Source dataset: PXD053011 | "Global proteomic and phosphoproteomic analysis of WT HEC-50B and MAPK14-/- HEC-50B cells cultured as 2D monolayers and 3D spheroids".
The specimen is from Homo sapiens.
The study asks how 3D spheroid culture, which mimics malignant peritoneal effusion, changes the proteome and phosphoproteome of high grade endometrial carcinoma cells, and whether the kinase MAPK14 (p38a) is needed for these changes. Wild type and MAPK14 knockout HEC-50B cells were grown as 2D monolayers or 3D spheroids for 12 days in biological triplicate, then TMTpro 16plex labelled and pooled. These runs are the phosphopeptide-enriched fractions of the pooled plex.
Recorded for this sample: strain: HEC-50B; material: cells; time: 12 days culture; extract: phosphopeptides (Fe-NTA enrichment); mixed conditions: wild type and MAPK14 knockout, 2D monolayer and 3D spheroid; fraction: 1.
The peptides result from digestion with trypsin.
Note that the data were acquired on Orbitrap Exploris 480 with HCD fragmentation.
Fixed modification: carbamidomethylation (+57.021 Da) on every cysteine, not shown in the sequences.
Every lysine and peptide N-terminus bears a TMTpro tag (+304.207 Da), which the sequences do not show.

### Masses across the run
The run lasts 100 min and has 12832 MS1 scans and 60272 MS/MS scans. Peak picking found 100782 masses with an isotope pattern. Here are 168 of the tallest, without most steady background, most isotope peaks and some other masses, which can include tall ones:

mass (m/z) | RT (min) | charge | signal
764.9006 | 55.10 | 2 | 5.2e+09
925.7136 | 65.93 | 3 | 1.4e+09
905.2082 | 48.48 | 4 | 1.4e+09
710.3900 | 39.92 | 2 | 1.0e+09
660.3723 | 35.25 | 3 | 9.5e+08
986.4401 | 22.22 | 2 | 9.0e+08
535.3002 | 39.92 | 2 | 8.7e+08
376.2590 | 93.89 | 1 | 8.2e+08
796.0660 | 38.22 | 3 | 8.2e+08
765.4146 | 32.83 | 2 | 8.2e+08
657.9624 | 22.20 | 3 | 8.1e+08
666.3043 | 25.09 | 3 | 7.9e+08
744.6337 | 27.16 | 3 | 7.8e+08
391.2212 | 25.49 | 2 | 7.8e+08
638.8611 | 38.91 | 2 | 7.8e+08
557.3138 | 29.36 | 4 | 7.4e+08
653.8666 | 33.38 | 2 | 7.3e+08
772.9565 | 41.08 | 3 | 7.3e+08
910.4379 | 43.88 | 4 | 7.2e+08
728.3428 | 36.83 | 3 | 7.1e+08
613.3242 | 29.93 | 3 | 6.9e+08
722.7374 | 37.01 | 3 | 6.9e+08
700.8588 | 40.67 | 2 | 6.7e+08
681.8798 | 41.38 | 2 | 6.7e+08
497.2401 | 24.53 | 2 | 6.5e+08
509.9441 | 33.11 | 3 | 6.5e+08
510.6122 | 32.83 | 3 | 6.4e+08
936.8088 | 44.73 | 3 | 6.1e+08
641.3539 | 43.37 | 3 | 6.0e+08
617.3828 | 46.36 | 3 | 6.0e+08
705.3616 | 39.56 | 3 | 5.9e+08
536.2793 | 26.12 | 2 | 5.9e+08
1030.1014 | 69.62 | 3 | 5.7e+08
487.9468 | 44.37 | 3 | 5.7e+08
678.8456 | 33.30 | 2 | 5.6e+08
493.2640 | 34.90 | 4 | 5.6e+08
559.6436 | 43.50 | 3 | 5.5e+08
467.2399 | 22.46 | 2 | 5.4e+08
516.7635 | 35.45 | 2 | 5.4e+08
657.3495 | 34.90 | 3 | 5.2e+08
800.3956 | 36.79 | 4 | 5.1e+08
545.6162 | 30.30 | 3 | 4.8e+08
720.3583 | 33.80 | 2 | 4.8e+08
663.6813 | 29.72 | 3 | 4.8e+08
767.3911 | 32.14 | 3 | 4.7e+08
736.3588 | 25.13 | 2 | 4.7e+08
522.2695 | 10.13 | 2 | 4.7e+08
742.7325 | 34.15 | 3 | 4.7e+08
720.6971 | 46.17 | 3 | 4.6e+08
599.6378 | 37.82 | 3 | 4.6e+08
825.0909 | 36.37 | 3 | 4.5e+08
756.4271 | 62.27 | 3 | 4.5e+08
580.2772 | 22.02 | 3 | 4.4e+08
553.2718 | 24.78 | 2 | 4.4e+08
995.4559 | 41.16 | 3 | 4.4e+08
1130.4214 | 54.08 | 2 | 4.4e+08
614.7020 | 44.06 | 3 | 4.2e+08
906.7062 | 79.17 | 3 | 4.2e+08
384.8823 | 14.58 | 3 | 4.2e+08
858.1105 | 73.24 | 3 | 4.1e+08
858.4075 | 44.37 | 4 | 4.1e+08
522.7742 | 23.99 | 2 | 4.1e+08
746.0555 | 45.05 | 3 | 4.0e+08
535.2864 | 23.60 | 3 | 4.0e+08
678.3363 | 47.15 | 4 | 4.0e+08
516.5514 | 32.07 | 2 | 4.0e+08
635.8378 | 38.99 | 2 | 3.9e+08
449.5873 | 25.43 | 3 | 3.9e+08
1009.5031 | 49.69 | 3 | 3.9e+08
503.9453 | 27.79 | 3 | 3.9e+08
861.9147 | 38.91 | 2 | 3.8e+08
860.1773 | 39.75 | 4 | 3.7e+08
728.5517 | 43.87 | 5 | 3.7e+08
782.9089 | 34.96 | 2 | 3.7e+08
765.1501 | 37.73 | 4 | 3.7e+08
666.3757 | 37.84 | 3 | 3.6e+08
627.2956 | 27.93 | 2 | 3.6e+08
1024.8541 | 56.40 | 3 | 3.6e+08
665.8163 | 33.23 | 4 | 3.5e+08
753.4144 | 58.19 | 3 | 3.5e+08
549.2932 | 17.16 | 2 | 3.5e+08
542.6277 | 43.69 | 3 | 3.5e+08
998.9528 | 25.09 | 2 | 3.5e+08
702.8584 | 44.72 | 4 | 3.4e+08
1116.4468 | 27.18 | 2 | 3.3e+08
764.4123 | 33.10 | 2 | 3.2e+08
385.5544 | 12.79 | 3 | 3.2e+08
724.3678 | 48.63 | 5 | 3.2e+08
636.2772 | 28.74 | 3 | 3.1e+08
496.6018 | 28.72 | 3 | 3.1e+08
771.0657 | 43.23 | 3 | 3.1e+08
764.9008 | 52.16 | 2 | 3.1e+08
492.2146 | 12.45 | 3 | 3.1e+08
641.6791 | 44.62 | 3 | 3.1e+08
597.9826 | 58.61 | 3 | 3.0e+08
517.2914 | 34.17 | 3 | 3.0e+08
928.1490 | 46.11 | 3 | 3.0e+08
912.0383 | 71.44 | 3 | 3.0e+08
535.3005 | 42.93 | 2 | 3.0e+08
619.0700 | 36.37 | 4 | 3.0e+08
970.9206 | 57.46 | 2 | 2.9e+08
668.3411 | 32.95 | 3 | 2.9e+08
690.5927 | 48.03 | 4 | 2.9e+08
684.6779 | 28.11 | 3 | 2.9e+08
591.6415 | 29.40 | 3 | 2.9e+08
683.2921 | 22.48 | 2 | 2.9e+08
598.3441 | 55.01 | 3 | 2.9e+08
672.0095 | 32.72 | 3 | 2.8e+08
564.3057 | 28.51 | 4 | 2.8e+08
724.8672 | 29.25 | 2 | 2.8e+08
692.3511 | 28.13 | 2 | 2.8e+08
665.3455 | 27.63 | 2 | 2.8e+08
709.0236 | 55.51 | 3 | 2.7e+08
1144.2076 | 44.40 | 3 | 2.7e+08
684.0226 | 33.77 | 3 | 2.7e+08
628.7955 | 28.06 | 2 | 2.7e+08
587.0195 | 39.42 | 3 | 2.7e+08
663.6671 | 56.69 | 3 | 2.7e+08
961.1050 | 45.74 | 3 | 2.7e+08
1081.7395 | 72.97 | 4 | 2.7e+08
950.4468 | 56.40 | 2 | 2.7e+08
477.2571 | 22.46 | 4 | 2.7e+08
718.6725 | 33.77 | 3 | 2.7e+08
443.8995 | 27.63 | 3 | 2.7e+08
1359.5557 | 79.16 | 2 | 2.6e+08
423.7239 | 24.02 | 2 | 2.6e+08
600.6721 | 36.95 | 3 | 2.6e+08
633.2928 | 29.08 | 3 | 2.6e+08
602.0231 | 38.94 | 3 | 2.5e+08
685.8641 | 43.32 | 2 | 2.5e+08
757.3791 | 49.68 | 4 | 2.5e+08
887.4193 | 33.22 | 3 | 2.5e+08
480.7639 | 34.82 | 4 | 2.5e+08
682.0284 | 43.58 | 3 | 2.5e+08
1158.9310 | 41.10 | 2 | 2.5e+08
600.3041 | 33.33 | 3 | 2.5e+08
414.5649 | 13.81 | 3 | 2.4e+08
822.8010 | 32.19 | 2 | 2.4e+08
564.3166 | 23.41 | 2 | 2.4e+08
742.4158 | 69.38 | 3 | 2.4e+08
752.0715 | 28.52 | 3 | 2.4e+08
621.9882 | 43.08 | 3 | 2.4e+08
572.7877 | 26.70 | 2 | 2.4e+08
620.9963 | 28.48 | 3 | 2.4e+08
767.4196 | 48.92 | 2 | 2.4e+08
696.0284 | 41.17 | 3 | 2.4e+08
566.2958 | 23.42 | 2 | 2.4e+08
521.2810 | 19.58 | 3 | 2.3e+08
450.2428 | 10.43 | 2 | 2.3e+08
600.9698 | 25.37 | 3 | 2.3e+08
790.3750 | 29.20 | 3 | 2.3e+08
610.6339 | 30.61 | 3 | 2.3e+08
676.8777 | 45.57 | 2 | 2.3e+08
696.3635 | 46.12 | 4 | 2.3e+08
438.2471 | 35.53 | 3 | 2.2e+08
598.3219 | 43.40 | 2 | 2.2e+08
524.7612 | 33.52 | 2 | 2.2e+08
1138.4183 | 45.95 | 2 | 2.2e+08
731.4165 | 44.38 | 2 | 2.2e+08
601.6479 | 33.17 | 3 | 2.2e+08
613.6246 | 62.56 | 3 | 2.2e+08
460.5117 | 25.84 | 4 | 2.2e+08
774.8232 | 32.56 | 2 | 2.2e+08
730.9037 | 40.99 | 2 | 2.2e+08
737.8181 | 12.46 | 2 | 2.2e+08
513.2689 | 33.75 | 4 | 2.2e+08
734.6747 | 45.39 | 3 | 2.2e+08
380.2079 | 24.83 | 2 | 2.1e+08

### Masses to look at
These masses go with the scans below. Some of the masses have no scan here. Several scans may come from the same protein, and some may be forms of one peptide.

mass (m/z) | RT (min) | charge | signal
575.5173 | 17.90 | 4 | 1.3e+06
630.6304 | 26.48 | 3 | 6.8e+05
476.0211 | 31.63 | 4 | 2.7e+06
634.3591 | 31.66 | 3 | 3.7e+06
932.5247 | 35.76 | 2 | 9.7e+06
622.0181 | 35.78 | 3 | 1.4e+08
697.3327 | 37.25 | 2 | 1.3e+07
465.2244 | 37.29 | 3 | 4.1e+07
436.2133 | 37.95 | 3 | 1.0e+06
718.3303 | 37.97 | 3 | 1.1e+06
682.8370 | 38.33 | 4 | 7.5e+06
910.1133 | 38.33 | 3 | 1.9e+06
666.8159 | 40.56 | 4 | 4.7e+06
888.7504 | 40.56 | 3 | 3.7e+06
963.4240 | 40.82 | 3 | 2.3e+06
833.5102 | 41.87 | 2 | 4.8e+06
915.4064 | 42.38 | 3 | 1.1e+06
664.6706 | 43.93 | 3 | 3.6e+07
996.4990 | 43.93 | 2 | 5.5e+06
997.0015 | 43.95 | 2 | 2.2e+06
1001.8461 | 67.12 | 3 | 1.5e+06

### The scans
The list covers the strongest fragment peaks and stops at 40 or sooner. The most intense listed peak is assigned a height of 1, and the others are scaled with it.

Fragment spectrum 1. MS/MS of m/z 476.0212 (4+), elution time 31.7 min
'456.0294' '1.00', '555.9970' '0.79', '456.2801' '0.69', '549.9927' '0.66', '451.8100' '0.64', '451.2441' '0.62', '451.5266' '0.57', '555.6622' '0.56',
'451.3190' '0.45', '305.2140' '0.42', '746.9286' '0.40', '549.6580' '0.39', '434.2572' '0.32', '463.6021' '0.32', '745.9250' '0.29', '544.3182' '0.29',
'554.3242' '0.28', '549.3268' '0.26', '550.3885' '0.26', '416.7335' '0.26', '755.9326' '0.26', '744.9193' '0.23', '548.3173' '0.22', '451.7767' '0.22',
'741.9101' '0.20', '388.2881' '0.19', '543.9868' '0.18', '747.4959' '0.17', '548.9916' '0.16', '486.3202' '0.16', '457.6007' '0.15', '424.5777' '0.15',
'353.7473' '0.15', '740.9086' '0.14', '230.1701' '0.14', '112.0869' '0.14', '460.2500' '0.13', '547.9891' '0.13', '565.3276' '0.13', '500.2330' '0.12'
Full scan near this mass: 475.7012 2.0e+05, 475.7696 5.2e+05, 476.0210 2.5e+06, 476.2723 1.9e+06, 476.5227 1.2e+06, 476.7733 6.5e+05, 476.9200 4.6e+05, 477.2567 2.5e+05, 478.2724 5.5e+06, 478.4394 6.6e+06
Fragment matches: 451.3190 [y1+]; 550.3885 [y2+]; 353.7473 [y3++]; 451.8100 [y5++]; 434.2572 [b1+]; 416.7335 [b4++]; 500.2330 [b5++]; 486.3202 [y6-H3PO4++]; 451.2441 [b5-H3PO4++]; 451.5266 [parent-H3PO4++++]; 112.0869 [imm R-NH3]; 305.2140 [intact tag]; 451.7767 [parent-H3PO4++++ isotope]
Ranking:
  ENQRS[+79.9663]PVRVK - confident
Protein: Peptidyl-prolyl cis-trans isomerase G (PPIG, Q13427)

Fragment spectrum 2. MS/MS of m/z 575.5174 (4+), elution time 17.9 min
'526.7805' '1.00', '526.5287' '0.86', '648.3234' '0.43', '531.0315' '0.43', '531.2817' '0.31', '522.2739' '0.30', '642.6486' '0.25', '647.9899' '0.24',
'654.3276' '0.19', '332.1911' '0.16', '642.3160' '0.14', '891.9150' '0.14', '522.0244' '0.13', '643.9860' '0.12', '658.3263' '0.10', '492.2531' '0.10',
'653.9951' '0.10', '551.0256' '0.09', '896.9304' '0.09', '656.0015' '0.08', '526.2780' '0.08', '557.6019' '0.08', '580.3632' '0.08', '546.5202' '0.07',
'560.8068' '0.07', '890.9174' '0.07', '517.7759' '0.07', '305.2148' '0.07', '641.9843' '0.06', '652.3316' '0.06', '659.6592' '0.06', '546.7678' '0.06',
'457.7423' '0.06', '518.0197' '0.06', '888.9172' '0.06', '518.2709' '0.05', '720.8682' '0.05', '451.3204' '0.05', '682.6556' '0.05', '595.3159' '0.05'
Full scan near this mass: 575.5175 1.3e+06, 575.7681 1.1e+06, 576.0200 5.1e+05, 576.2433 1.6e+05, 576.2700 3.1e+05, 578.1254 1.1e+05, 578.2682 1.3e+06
Fragment matches: 451.3204 [y1+]; 580.3632 [y2+]; 332.1911 [b3++]; 457.7423 [b5++]; 560.8068 [y7-H3PO4++]; 492.2531 [b6-H3PO4++]; 551.0256 [parent-H3PO4++++]; 305.2148 [intact tag]
Ranking:
  SRDHNS[+79.9663]SNNS[+79.9663]REK - tentative
  SRDHNS[+79.9663]S[+79.9663]NNSREK - doubtful
Too few site-determining ions to place the modification firmly.
Protein: Peptidyl-prolyl cis-trans isomerase G (PPIG, Q13427), if the peptide is right

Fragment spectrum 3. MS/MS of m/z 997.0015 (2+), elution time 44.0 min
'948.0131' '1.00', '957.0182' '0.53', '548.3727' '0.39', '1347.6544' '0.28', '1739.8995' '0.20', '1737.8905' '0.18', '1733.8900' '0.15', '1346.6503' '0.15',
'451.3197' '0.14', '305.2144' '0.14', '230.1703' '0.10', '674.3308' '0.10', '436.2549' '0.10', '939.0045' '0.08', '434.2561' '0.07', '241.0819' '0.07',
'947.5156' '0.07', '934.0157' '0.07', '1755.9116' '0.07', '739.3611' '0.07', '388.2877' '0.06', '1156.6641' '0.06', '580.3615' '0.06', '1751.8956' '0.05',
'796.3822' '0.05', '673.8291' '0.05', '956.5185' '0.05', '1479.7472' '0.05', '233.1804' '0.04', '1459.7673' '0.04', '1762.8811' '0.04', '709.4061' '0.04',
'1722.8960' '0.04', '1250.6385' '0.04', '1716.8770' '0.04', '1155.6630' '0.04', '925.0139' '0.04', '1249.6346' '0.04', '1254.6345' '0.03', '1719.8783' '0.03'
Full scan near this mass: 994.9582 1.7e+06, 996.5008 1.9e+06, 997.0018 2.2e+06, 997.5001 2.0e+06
Fragment matches: 451.3197 [y1+]; 548.3727 [y2+]; 436.2549 [b1+]; 739.3611 [b4+]; 796.3822 [b5+]; 1155.6630 [y8-H3PO4+]; 1346.6503 [b10-H3PO4+]; 673.8291 [b10-H3PO4++]; 947.5156 [parent-H3PO4++]; 305.2144 [intact tag]; 674.3308 [b10-H3PO4++ isotope]; 948.0131 [parent-H3PO4++ isotope]; 1156.6641 [y8-H3PO4+ isotope]; 1347.6544 [b10-H3PO4+ isotope]
Ranking:
  MSSEGPPRMS[+79.9663]PK via the M+1 peak - fairly confident
Protein: Ataxin-2 (ATXN2, Q99700)

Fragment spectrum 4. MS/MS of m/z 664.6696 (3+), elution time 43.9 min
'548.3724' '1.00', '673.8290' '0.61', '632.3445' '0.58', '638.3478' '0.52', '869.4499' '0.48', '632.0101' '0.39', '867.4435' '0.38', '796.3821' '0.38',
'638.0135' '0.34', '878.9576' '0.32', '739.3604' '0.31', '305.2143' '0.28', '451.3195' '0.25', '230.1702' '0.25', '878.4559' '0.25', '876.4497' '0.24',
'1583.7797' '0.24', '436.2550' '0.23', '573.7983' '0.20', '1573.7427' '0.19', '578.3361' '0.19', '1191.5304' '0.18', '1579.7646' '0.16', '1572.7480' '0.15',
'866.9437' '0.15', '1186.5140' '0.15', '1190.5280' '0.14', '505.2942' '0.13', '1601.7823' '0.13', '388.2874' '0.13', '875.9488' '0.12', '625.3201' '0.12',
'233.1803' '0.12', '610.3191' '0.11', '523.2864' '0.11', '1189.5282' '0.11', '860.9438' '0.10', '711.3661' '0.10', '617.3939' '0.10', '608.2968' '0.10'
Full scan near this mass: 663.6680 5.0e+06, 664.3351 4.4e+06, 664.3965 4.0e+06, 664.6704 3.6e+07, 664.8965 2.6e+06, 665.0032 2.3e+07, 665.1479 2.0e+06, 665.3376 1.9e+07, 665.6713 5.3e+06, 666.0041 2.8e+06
Fragment matches: 451.3195 [y1+]; 548.3724 [y2+]; 436.2550 [b1+]; 523.2864 [b2+]; 610.3191 [b3+]; 739.3604 [b4+]; 796.3821 [b5+]; 573.7983 [b8++]; 617.3939 [y3-H3PO4+]; 578.3361 [y8-H3PO4++]; 673.8290 [b10-H3PO4++]; 711.3661 [a4+]; 632.0101 [parent-H3PO4+++]; 305.2143 [intact tag]; 632.3445 [parent-H3PO4+++ isotope]
Ranking:
  MSSEGPPRMS[+79.9663]PK - confident
Protein: Ataxin-2 (ATXN2, Q99700)

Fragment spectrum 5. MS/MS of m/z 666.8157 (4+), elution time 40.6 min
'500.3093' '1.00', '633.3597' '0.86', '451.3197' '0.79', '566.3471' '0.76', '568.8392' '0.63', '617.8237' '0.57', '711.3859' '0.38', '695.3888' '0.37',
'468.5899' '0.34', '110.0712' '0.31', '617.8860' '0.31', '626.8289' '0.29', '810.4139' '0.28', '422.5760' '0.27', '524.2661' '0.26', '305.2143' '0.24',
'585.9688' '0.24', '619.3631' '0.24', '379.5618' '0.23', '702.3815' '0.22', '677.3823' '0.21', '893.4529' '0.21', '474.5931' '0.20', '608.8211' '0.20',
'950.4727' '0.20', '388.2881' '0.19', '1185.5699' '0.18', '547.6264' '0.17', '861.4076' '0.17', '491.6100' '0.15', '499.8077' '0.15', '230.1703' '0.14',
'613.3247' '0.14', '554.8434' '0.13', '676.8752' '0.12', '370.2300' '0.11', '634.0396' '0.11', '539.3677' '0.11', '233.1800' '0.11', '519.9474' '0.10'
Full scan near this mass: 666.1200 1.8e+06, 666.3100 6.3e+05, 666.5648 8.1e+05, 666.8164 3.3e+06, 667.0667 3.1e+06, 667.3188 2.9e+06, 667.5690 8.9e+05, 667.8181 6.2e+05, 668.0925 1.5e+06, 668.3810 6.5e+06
Fragment matches: 451.3197 [y1+]; 566.3471 [y2+]; 695.3888 [y3+]; 810.4139 [y4+]; 500.3093 [b3++]; 568.8392 [b4++]; 379.5618 [b4+++]; 633.3597 [b5++]; 422.5760 [b5+++]; 676.8752 [b6++]; 677.3823 [y3-H2O+]; 893.4529 [y5-H3PO4+]; 950.4727 [y6-H3PO4+]; 524.2661 [y7-H3PO4++]; 711.3859 [b7-H3PO4++]; 110.0712 [imm H]; 305.2143 [intact tag]
Ranking:
  KFDHESS[+79.9663]PGT[+79.9663]DEDK - fairly confident
Protein: Peptidyl-prolyl cis-trans isomerase G (PPIG, Q13427)

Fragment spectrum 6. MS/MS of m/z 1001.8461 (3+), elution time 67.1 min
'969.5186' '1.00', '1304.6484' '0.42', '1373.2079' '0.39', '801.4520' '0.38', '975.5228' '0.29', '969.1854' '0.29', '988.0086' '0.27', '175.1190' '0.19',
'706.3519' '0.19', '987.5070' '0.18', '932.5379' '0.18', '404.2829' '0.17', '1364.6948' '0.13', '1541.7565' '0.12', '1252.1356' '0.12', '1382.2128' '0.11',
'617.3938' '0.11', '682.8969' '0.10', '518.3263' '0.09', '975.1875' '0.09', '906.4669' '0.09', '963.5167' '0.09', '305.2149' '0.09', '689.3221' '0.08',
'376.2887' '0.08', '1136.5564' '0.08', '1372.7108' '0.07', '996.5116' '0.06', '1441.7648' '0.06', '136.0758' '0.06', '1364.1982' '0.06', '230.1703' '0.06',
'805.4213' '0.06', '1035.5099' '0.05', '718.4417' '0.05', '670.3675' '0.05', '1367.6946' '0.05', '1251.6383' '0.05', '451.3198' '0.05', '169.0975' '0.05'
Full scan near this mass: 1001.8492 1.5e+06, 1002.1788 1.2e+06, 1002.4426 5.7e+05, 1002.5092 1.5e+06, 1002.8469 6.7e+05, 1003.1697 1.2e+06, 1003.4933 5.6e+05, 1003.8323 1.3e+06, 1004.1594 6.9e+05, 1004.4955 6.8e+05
Fragment matches: 175.1190 [y1+]; 706.3519 [y6+]; 805.4213 [y7+]; 906.4669 [y8+]; 1035.5099 [y9+]; 1136.5564 [y10+]; 1304.6484 [y12+]; 404.2829 [b1+]; 518.3263 [b2+]; 617.3938 [b3+]; 718.4417 [b4+]; 932.5379 [b6+]; 682.8969 [b9++]; 689.3221 [y6-NH3+]; 1541.7565 [y15-H3PO4+]; 987.5070 [y18-H3PO4++]; 1251.6383 [y23-H3PO4++]; 801.4520 [b12-H3PO4++]; 376.2887 [a1+]; 969.1854 [parent-H3PO4+++]; 169.0975 [int PA]; 136.0758 [imm Y]; 305.2149 [intact tag]; 988.0086 [y18-H3PO4++ isotope]; 1252.1356 [y23-H3PO4++ isotope]
Ranking:
  VNVTVDYIRPAS[+79.9663]PATETVPAFSER - confident
Protein: Staphylococcal nuclease domain-containing protein 1 (SND1, Q7KZF4)

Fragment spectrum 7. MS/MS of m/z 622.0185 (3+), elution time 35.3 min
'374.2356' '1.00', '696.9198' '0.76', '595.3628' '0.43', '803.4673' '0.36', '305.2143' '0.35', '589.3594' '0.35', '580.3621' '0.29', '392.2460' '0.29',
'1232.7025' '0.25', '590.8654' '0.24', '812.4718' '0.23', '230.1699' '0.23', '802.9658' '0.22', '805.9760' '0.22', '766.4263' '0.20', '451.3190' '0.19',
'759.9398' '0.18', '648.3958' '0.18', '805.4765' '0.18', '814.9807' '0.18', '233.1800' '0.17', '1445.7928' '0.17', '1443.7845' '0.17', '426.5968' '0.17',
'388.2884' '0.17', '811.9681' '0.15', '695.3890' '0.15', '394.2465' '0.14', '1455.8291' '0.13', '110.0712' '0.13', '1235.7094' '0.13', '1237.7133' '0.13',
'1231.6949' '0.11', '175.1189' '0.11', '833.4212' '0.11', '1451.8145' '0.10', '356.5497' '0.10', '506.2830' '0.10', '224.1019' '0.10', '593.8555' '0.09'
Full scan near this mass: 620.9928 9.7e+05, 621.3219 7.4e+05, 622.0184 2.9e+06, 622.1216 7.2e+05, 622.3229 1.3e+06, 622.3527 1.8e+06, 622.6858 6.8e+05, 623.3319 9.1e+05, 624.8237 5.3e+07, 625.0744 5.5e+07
Fragment matches: 451.3190 [y1+]; 580.3621 [y2+]; 695.3890 [y3+]; 766.4263 [y4+]; 648.3958 [y6++]; 696.9198 [y7++]; 590.8654 [y5-H2O++]; 593.8555 [b6-H3PO4++]; 589.3594 [parent-H3PO4+++]; 305.2143 [intact tag]
Ranking:
  S[+79.9663]PPKADEK - confident
Protein: Peptidyl-prolyl cis-trans isomerase G (PPIG, Q13427)

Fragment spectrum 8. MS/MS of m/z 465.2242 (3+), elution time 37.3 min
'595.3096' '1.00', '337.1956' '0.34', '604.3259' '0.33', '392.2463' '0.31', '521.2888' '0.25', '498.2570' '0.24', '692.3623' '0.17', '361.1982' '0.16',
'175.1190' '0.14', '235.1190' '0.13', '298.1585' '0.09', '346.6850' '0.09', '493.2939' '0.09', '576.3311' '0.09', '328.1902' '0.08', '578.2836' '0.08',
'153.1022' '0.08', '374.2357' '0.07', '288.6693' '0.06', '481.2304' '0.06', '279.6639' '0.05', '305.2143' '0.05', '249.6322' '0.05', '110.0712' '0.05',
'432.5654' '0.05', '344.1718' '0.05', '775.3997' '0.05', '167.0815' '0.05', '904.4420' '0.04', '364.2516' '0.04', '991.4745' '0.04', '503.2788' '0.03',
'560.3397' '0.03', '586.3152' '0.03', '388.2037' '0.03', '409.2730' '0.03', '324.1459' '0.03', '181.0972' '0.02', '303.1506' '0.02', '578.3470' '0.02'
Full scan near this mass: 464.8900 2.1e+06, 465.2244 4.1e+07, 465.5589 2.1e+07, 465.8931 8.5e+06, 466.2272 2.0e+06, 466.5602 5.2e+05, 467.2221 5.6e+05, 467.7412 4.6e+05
Fragment matches: 175.1190 [y1+]; 361.1982 [y2+]; 498.2570 [y3+]; 249.6322 [y3++]; 595.3096 [y4+]; 298.1585 [y4++]; 692.3623 [y5+]; 346.6850 [y5++]; 392.2463 [b1+]; 521.2888 [b2+]; 344.1718 [y2-NH3+]; 481.2304 [y3-NH3+]; 578.2836 [y4-NH3+]; 775.3997 [y6-H3PO4+]; 388.2037 [y6-H3PO4++]; 904.4420 [y7-H3PO4+]; 503.2788 [b2-H2O+]; 604.3259 [b3-H3PO4+]; 364.2516 [a1+]; 493.2939 [a2+]; 432.5654 [parent-H3PO4+++]; 235.1190 [int PH]; 324.1459 [int HW]; 110.0712 [imm H]; 305.2143 [intact tag]
Ranking:
  SET[+79.9663]PPHWR - confident
Protein: Peptidyl-prolyl cis-trans isomerase G (PPIG, Q13427)

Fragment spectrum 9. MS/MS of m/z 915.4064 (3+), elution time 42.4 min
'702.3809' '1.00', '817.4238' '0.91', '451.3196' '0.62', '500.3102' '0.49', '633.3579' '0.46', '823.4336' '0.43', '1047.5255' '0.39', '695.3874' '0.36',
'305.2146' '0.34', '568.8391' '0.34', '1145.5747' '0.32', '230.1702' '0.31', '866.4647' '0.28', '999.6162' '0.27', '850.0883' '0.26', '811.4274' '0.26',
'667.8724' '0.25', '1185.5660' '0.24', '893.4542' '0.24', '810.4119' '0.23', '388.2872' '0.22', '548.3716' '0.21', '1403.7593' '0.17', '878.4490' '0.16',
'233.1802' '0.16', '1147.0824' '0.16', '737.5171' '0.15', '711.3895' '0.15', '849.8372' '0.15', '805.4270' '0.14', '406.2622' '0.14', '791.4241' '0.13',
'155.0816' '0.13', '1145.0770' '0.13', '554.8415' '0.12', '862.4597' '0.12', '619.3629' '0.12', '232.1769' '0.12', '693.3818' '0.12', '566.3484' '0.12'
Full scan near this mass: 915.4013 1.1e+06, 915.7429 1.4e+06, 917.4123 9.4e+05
Relative to scan 5, this peptide measures about 79.96 Da heavier. Recurring here: that scan's b3++, b4++, b5++, y1+, y2+, y3+ and y4+.
Fragment matches: 451.3196 [y1+]; 566.3484 [y2+]; 695.3874 [y3+]; 810.4119 [y4+]; 737.5171 [b1+]; 999.6162 [b3+]; 500.3102 [b3++]; 568.8391 [b4++]; 633.3579 [b5++]; 893.4542 [y5-H3PO4+]; 1047.5255 [y7-H3PO4+]; 667.8724 [b6-H3PO4++]; 305.2146 [intact tag]
Ranking:
  KFDHES[+79.9663]S[+79.9663]PGT[+79.9663]DEDK - confident
Protein: Peptidyl-prolyl cis-trans isomerase G (PPIG, Q13427)

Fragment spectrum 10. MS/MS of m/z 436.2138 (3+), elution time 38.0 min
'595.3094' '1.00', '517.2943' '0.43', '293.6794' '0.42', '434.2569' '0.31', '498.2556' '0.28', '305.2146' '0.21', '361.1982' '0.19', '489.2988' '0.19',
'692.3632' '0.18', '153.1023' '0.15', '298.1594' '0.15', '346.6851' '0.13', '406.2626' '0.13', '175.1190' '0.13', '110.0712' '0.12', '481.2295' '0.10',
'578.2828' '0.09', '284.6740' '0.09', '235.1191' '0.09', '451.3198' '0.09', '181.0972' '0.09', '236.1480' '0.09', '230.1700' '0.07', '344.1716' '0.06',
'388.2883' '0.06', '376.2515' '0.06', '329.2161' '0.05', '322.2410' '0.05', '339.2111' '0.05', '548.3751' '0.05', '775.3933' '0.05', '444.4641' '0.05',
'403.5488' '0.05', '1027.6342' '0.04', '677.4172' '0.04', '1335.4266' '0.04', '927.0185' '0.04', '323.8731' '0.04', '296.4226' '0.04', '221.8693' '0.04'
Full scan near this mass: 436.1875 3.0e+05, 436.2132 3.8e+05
Compared with scan 8, the neutral mass is about 87.03 Da lighter. The peaks in common include that scan's y1+, y2+, y3+, y4+, y4++, y5+ and y5++. Shifted by that mass: scan 8's b2+ to 434.2569 (b1+ here).
Fragment matches: 175.1190 [y1+]; 361.1982 [y2+]; 498.2556 [y3+]; 595.3094 [y4+]; 298.1594 [y4++]; 692.3632 [y5+]; 346.6851 [y5++]; 434.2569 [b1+]; 344.1716 [y2-NH3+]; 481.2295 [y3-NH3+]; 578.2828 [y4-NH3+]; 775.3933 [y6-H3PO4+]; 517.2943 [b2-H3PO4+]; 406.2626 [a1+]; 235.1191 [int PH]; 110.0712 [imm H]; 305.2146 [intact tag]
Ranking:
  ET[+79.9663]PPHWR - confident
Protein: Peptidyl-prolyl cis-trans isomerase G (PPIG, Q13427)

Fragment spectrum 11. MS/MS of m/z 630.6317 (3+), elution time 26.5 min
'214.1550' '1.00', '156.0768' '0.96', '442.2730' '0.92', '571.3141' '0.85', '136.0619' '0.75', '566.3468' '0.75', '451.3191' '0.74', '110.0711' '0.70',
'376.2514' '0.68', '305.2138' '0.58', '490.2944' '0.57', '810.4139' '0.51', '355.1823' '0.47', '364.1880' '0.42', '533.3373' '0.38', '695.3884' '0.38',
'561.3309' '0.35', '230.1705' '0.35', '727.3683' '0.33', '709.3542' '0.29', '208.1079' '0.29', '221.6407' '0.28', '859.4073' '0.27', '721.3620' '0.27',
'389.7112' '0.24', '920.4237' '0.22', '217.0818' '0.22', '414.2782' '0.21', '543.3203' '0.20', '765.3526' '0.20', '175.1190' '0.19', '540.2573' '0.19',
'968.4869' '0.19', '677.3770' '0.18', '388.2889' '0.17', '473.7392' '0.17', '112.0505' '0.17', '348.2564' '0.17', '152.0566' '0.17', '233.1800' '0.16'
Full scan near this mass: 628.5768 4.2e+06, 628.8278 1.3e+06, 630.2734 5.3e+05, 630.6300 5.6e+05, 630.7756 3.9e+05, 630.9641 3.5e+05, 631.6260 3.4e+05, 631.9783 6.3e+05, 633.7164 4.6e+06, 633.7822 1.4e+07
Compared with scan 5, the neutral mass is about 774.36 Da lighter. The peaks in common include scan 5's y1+, y2+, y3+ and y4+.
Fragment matches: 451.3191 [y1+]; 566.3468 [y2+]; 695.3884 [y3+]; 810.4139 [y4+]; 968.4869 [y6+]; 442.2730 [b1+]; 221.6407 [b1++]; 571.3141 [b2+]; 677.3770 [y3-H2O+]; 727.3683 [b4-H3PO4+]; 364.1880 [b4-H3PO4++]; 414.2782 [a1+]; 543.3203 [a2+]; 217.0818 [int ES]; 110.0711 [imm H]; 305.2138 [intact tag]
Ranking:
  HESS[+79.9663]PGTDEDK - leaning
  HES[+79.9663]SPGTDEDK - doubtful
Too few site-determining ions to place the modification firmly.
Protein: Peptidyl-prolyl cis-trans isomerase G (PPIG, Q13427)

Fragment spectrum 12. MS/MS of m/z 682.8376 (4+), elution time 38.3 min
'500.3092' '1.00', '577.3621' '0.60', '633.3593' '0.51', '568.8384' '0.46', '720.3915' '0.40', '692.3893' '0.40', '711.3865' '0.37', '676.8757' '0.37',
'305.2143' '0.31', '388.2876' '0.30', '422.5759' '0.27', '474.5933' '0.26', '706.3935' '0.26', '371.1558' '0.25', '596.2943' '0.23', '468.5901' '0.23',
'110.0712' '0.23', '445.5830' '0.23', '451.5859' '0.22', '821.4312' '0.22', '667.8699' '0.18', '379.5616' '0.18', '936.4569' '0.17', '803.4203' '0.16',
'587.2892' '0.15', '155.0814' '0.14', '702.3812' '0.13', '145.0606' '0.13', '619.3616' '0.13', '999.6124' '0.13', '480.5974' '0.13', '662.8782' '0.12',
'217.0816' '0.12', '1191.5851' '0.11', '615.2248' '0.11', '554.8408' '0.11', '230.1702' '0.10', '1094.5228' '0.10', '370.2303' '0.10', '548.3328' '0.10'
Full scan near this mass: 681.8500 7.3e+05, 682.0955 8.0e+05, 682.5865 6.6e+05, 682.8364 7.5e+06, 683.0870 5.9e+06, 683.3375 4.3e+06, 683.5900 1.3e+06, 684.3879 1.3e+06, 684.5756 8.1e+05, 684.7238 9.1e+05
Against scan 9, this peptide measures about 15.88 Da lighter. The peaks in common include that scan's b3+, b3++, b4++ and b5++.
Fragment matches: 999.6124 [b3+]; 500.3092 [b3++]; 568.8384 [b4++]; 379.5616 [b4+++]; 633.3593 [b5++]; 422.5759 [b5+++]; 676.8757 [b6++]; 451.5859 [b6+++]; 720.3915 [b7++]; 480.5974 [b7+++]; 145.0606 [y2-H3PO4+]; 577.3621 [y3-H3PO4+]; 692.3893 [y4-H3PO4+]; 821.4312 [y5-H3PO4+]; 936.4569 [y6-H3PO4+]; 1094.5228 [y8-H3PO4+]; 1191.5851 [y9-H3PO4+]; 596.2943 [y9-H3PO4++]; 667.8699 [b6-H2O++]; 711.3865 [b7-H2O++]; 155.0814 [int PG]; 217.0816 [int ES]; 371.1558 [int PGTD]; 548.3328 [int DK]; 615.2248 [int PGTDED]; 110.0712 [imm H]; 305.2143 [intact tag]
Ranking:
  KFDHESSPGTDEDKS[+79.9663]G - confident
Protein: Peptidyl-prolyl cis-trans isomerase G (PPIG, Q13427)

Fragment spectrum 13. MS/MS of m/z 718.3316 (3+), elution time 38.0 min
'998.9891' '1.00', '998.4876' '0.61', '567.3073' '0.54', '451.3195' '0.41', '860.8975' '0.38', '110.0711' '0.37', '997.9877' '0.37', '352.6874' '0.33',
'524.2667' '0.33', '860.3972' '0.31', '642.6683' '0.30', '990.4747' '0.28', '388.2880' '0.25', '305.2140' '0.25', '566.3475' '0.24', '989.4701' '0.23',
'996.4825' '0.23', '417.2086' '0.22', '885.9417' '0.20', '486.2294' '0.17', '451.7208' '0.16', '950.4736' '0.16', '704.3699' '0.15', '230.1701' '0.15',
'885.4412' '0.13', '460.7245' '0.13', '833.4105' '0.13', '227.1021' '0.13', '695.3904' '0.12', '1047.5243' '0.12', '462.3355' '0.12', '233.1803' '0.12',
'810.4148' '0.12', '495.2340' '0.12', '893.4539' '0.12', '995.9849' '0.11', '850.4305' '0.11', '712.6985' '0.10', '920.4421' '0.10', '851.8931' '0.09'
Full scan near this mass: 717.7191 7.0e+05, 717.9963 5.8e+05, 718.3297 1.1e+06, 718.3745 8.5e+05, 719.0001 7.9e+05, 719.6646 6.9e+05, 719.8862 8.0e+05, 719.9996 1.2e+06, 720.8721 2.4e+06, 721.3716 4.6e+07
Fragment matches: 451.3195 [y1+]; 566.3475 [y2+]; 695.3904 [y3+]; 810.4148 [y4+]; 567.3073 [b2+]; 704.3699 [b3+]; 352.6874 [b3++]; 833.4105 [b4+]; 417.2086 [b4++]; 920.4421 [b5+]; 460.7245 [b5++]; 893.4539 [y5-H3PO4+]; 950.4736 [y6-H3PO4+]; 1047.5243 [y7-H3PO4+]; 524.2667 [y7-H3PO4++]; 451.7208 [b5-H2O++]; 989.4701 [b6-H2O+]; 495.2340 [b6-H2O++]; 110.0711 [imm H]; 305.2140 [intact tag]; 990.4747 [b6-H2O+ isotope]
Ranking:
  FDHESSPGT[+79.9663]DEDK via the M+1 peak - leaning
  FDHESS[+79.9663]PGTDEDK via the M+1 peak - doubtful
Too few site-determining ions to place the modification firmly.
Protein: Peptidyl-prolyl cis-trans isomerase G (PPIG, Q13427)

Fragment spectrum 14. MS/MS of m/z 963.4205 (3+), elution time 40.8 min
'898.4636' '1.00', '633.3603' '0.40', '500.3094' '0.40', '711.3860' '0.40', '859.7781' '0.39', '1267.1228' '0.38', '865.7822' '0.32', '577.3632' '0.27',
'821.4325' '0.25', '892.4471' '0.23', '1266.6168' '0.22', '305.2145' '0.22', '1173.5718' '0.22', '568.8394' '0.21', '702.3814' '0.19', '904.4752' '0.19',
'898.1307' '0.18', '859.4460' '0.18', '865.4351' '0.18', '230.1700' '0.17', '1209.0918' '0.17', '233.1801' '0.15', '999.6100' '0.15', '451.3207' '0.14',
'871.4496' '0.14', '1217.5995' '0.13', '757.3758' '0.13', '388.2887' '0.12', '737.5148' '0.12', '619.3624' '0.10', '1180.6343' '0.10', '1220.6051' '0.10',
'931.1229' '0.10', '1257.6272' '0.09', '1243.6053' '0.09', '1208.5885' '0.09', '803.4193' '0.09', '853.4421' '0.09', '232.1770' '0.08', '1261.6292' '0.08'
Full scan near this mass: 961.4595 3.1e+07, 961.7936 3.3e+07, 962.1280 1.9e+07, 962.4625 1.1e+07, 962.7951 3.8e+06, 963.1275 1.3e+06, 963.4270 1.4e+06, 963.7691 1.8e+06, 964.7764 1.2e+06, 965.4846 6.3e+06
Against scan 12, this peptide measures about 159.92 Da heavier. Shared peaks include that scan's b3+, b3++, b4++ and b5++.
Fragment matches: 737.5148 [b1+]; 999.6100 [b3+]; 500.3094 [b3++]; 568.8394 [b4++]; 633.3603 [b5++]; 577.3632 [y3-H3PO4+]; 821.4325 [y5-H3PO4+]; 711.3860 [b7-H3PO4++]; 305.2145 [intact tag]
Ranking:
  KFDHESS[+79.9663]PGT[+79.9663]DEDKS[+79.9663]G - leaning
  KFDHES[+79.9663]SPGT[+79.9663]DEDKS[+79.9663]G - doubtful
Too few site-determining ions to place the modification firmly.
Protein: Peptidyl-prolyl cis-trans isomerase G (PPIG, Q13427)

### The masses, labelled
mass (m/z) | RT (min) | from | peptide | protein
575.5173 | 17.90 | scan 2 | SRDHNS[+79.9663]SNNS[+79.9663]REK (only a guess) | PPIG, if the peptide is right
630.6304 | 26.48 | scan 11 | HESS[+79.9663]PGTDEDK (site uncertain) | PPIG
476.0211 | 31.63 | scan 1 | ENQRS[+79.9663]PVRVK | PPIG
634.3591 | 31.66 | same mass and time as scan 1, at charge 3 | ENQRS[+79.9663]PVRVK | PPIG
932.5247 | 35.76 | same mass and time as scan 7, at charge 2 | S[+79.9663]PPKADEK | PPIG
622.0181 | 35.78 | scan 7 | S[+79.9663]PPKADEK | PPIG
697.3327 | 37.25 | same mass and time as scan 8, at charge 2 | SET[+79.9663]PPHWR | PPIG
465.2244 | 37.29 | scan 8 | SET[+79.9663]PPHWR | PPIG
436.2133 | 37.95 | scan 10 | ET[+79.9663]PPHWR | PPIG
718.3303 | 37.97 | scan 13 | FDHESSPGT[+79.9663]DEDK via the M+1 peak (site uncertain) | PPIG
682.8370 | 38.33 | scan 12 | KFDHESSPGTDEDKS[+79.9663]G | PPIG
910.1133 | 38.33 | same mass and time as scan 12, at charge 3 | KFDHESSPGTDEDKS[+79.9663]G | PPIG
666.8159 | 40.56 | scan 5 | KFDHESS[+79.9663]PGT[+79.9663]DEDK | PPIG
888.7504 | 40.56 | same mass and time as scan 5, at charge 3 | KFDHESS[+79.9663]PGT[+79.9663]DEDK | PPIG
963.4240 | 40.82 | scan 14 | KFDHESS[+79.9663]PGT[+79.9663]DEDKS[+79.9663]G (site uncertain) | PPIG
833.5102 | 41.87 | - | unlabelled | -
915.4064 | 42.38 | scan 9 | KFDHES[+79.9663]S[+79.9663]PGT[+79.9663]DEDK | PPIG
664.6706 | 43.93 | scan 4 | MSSEGPPRMS[+79.9663]PK | ATXN2
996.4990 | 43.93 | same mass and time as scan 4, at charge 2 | MSSEGPPRMS[+79.9663]PK | ATXN2
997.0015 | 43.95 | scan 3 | MSSEGPPRMS[+79.9663]PK via the M+1 peak | ATXN2
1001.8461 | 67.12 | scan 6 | VNVTVDYIRPAS[+79.9663]PATETVPAFSER | SND1

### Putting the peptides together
- Scans 1, 5, 7, 8, 9, 10, 11, 12, 13 and 14: 8 peptides of Peptidyl-prolyl cis-trans isomerase G (PPIG, Q13427). These scans cover residues 290-297, 356-363, 393-402 and 739-754 of its 754 residues. Scan 2 may belong here too.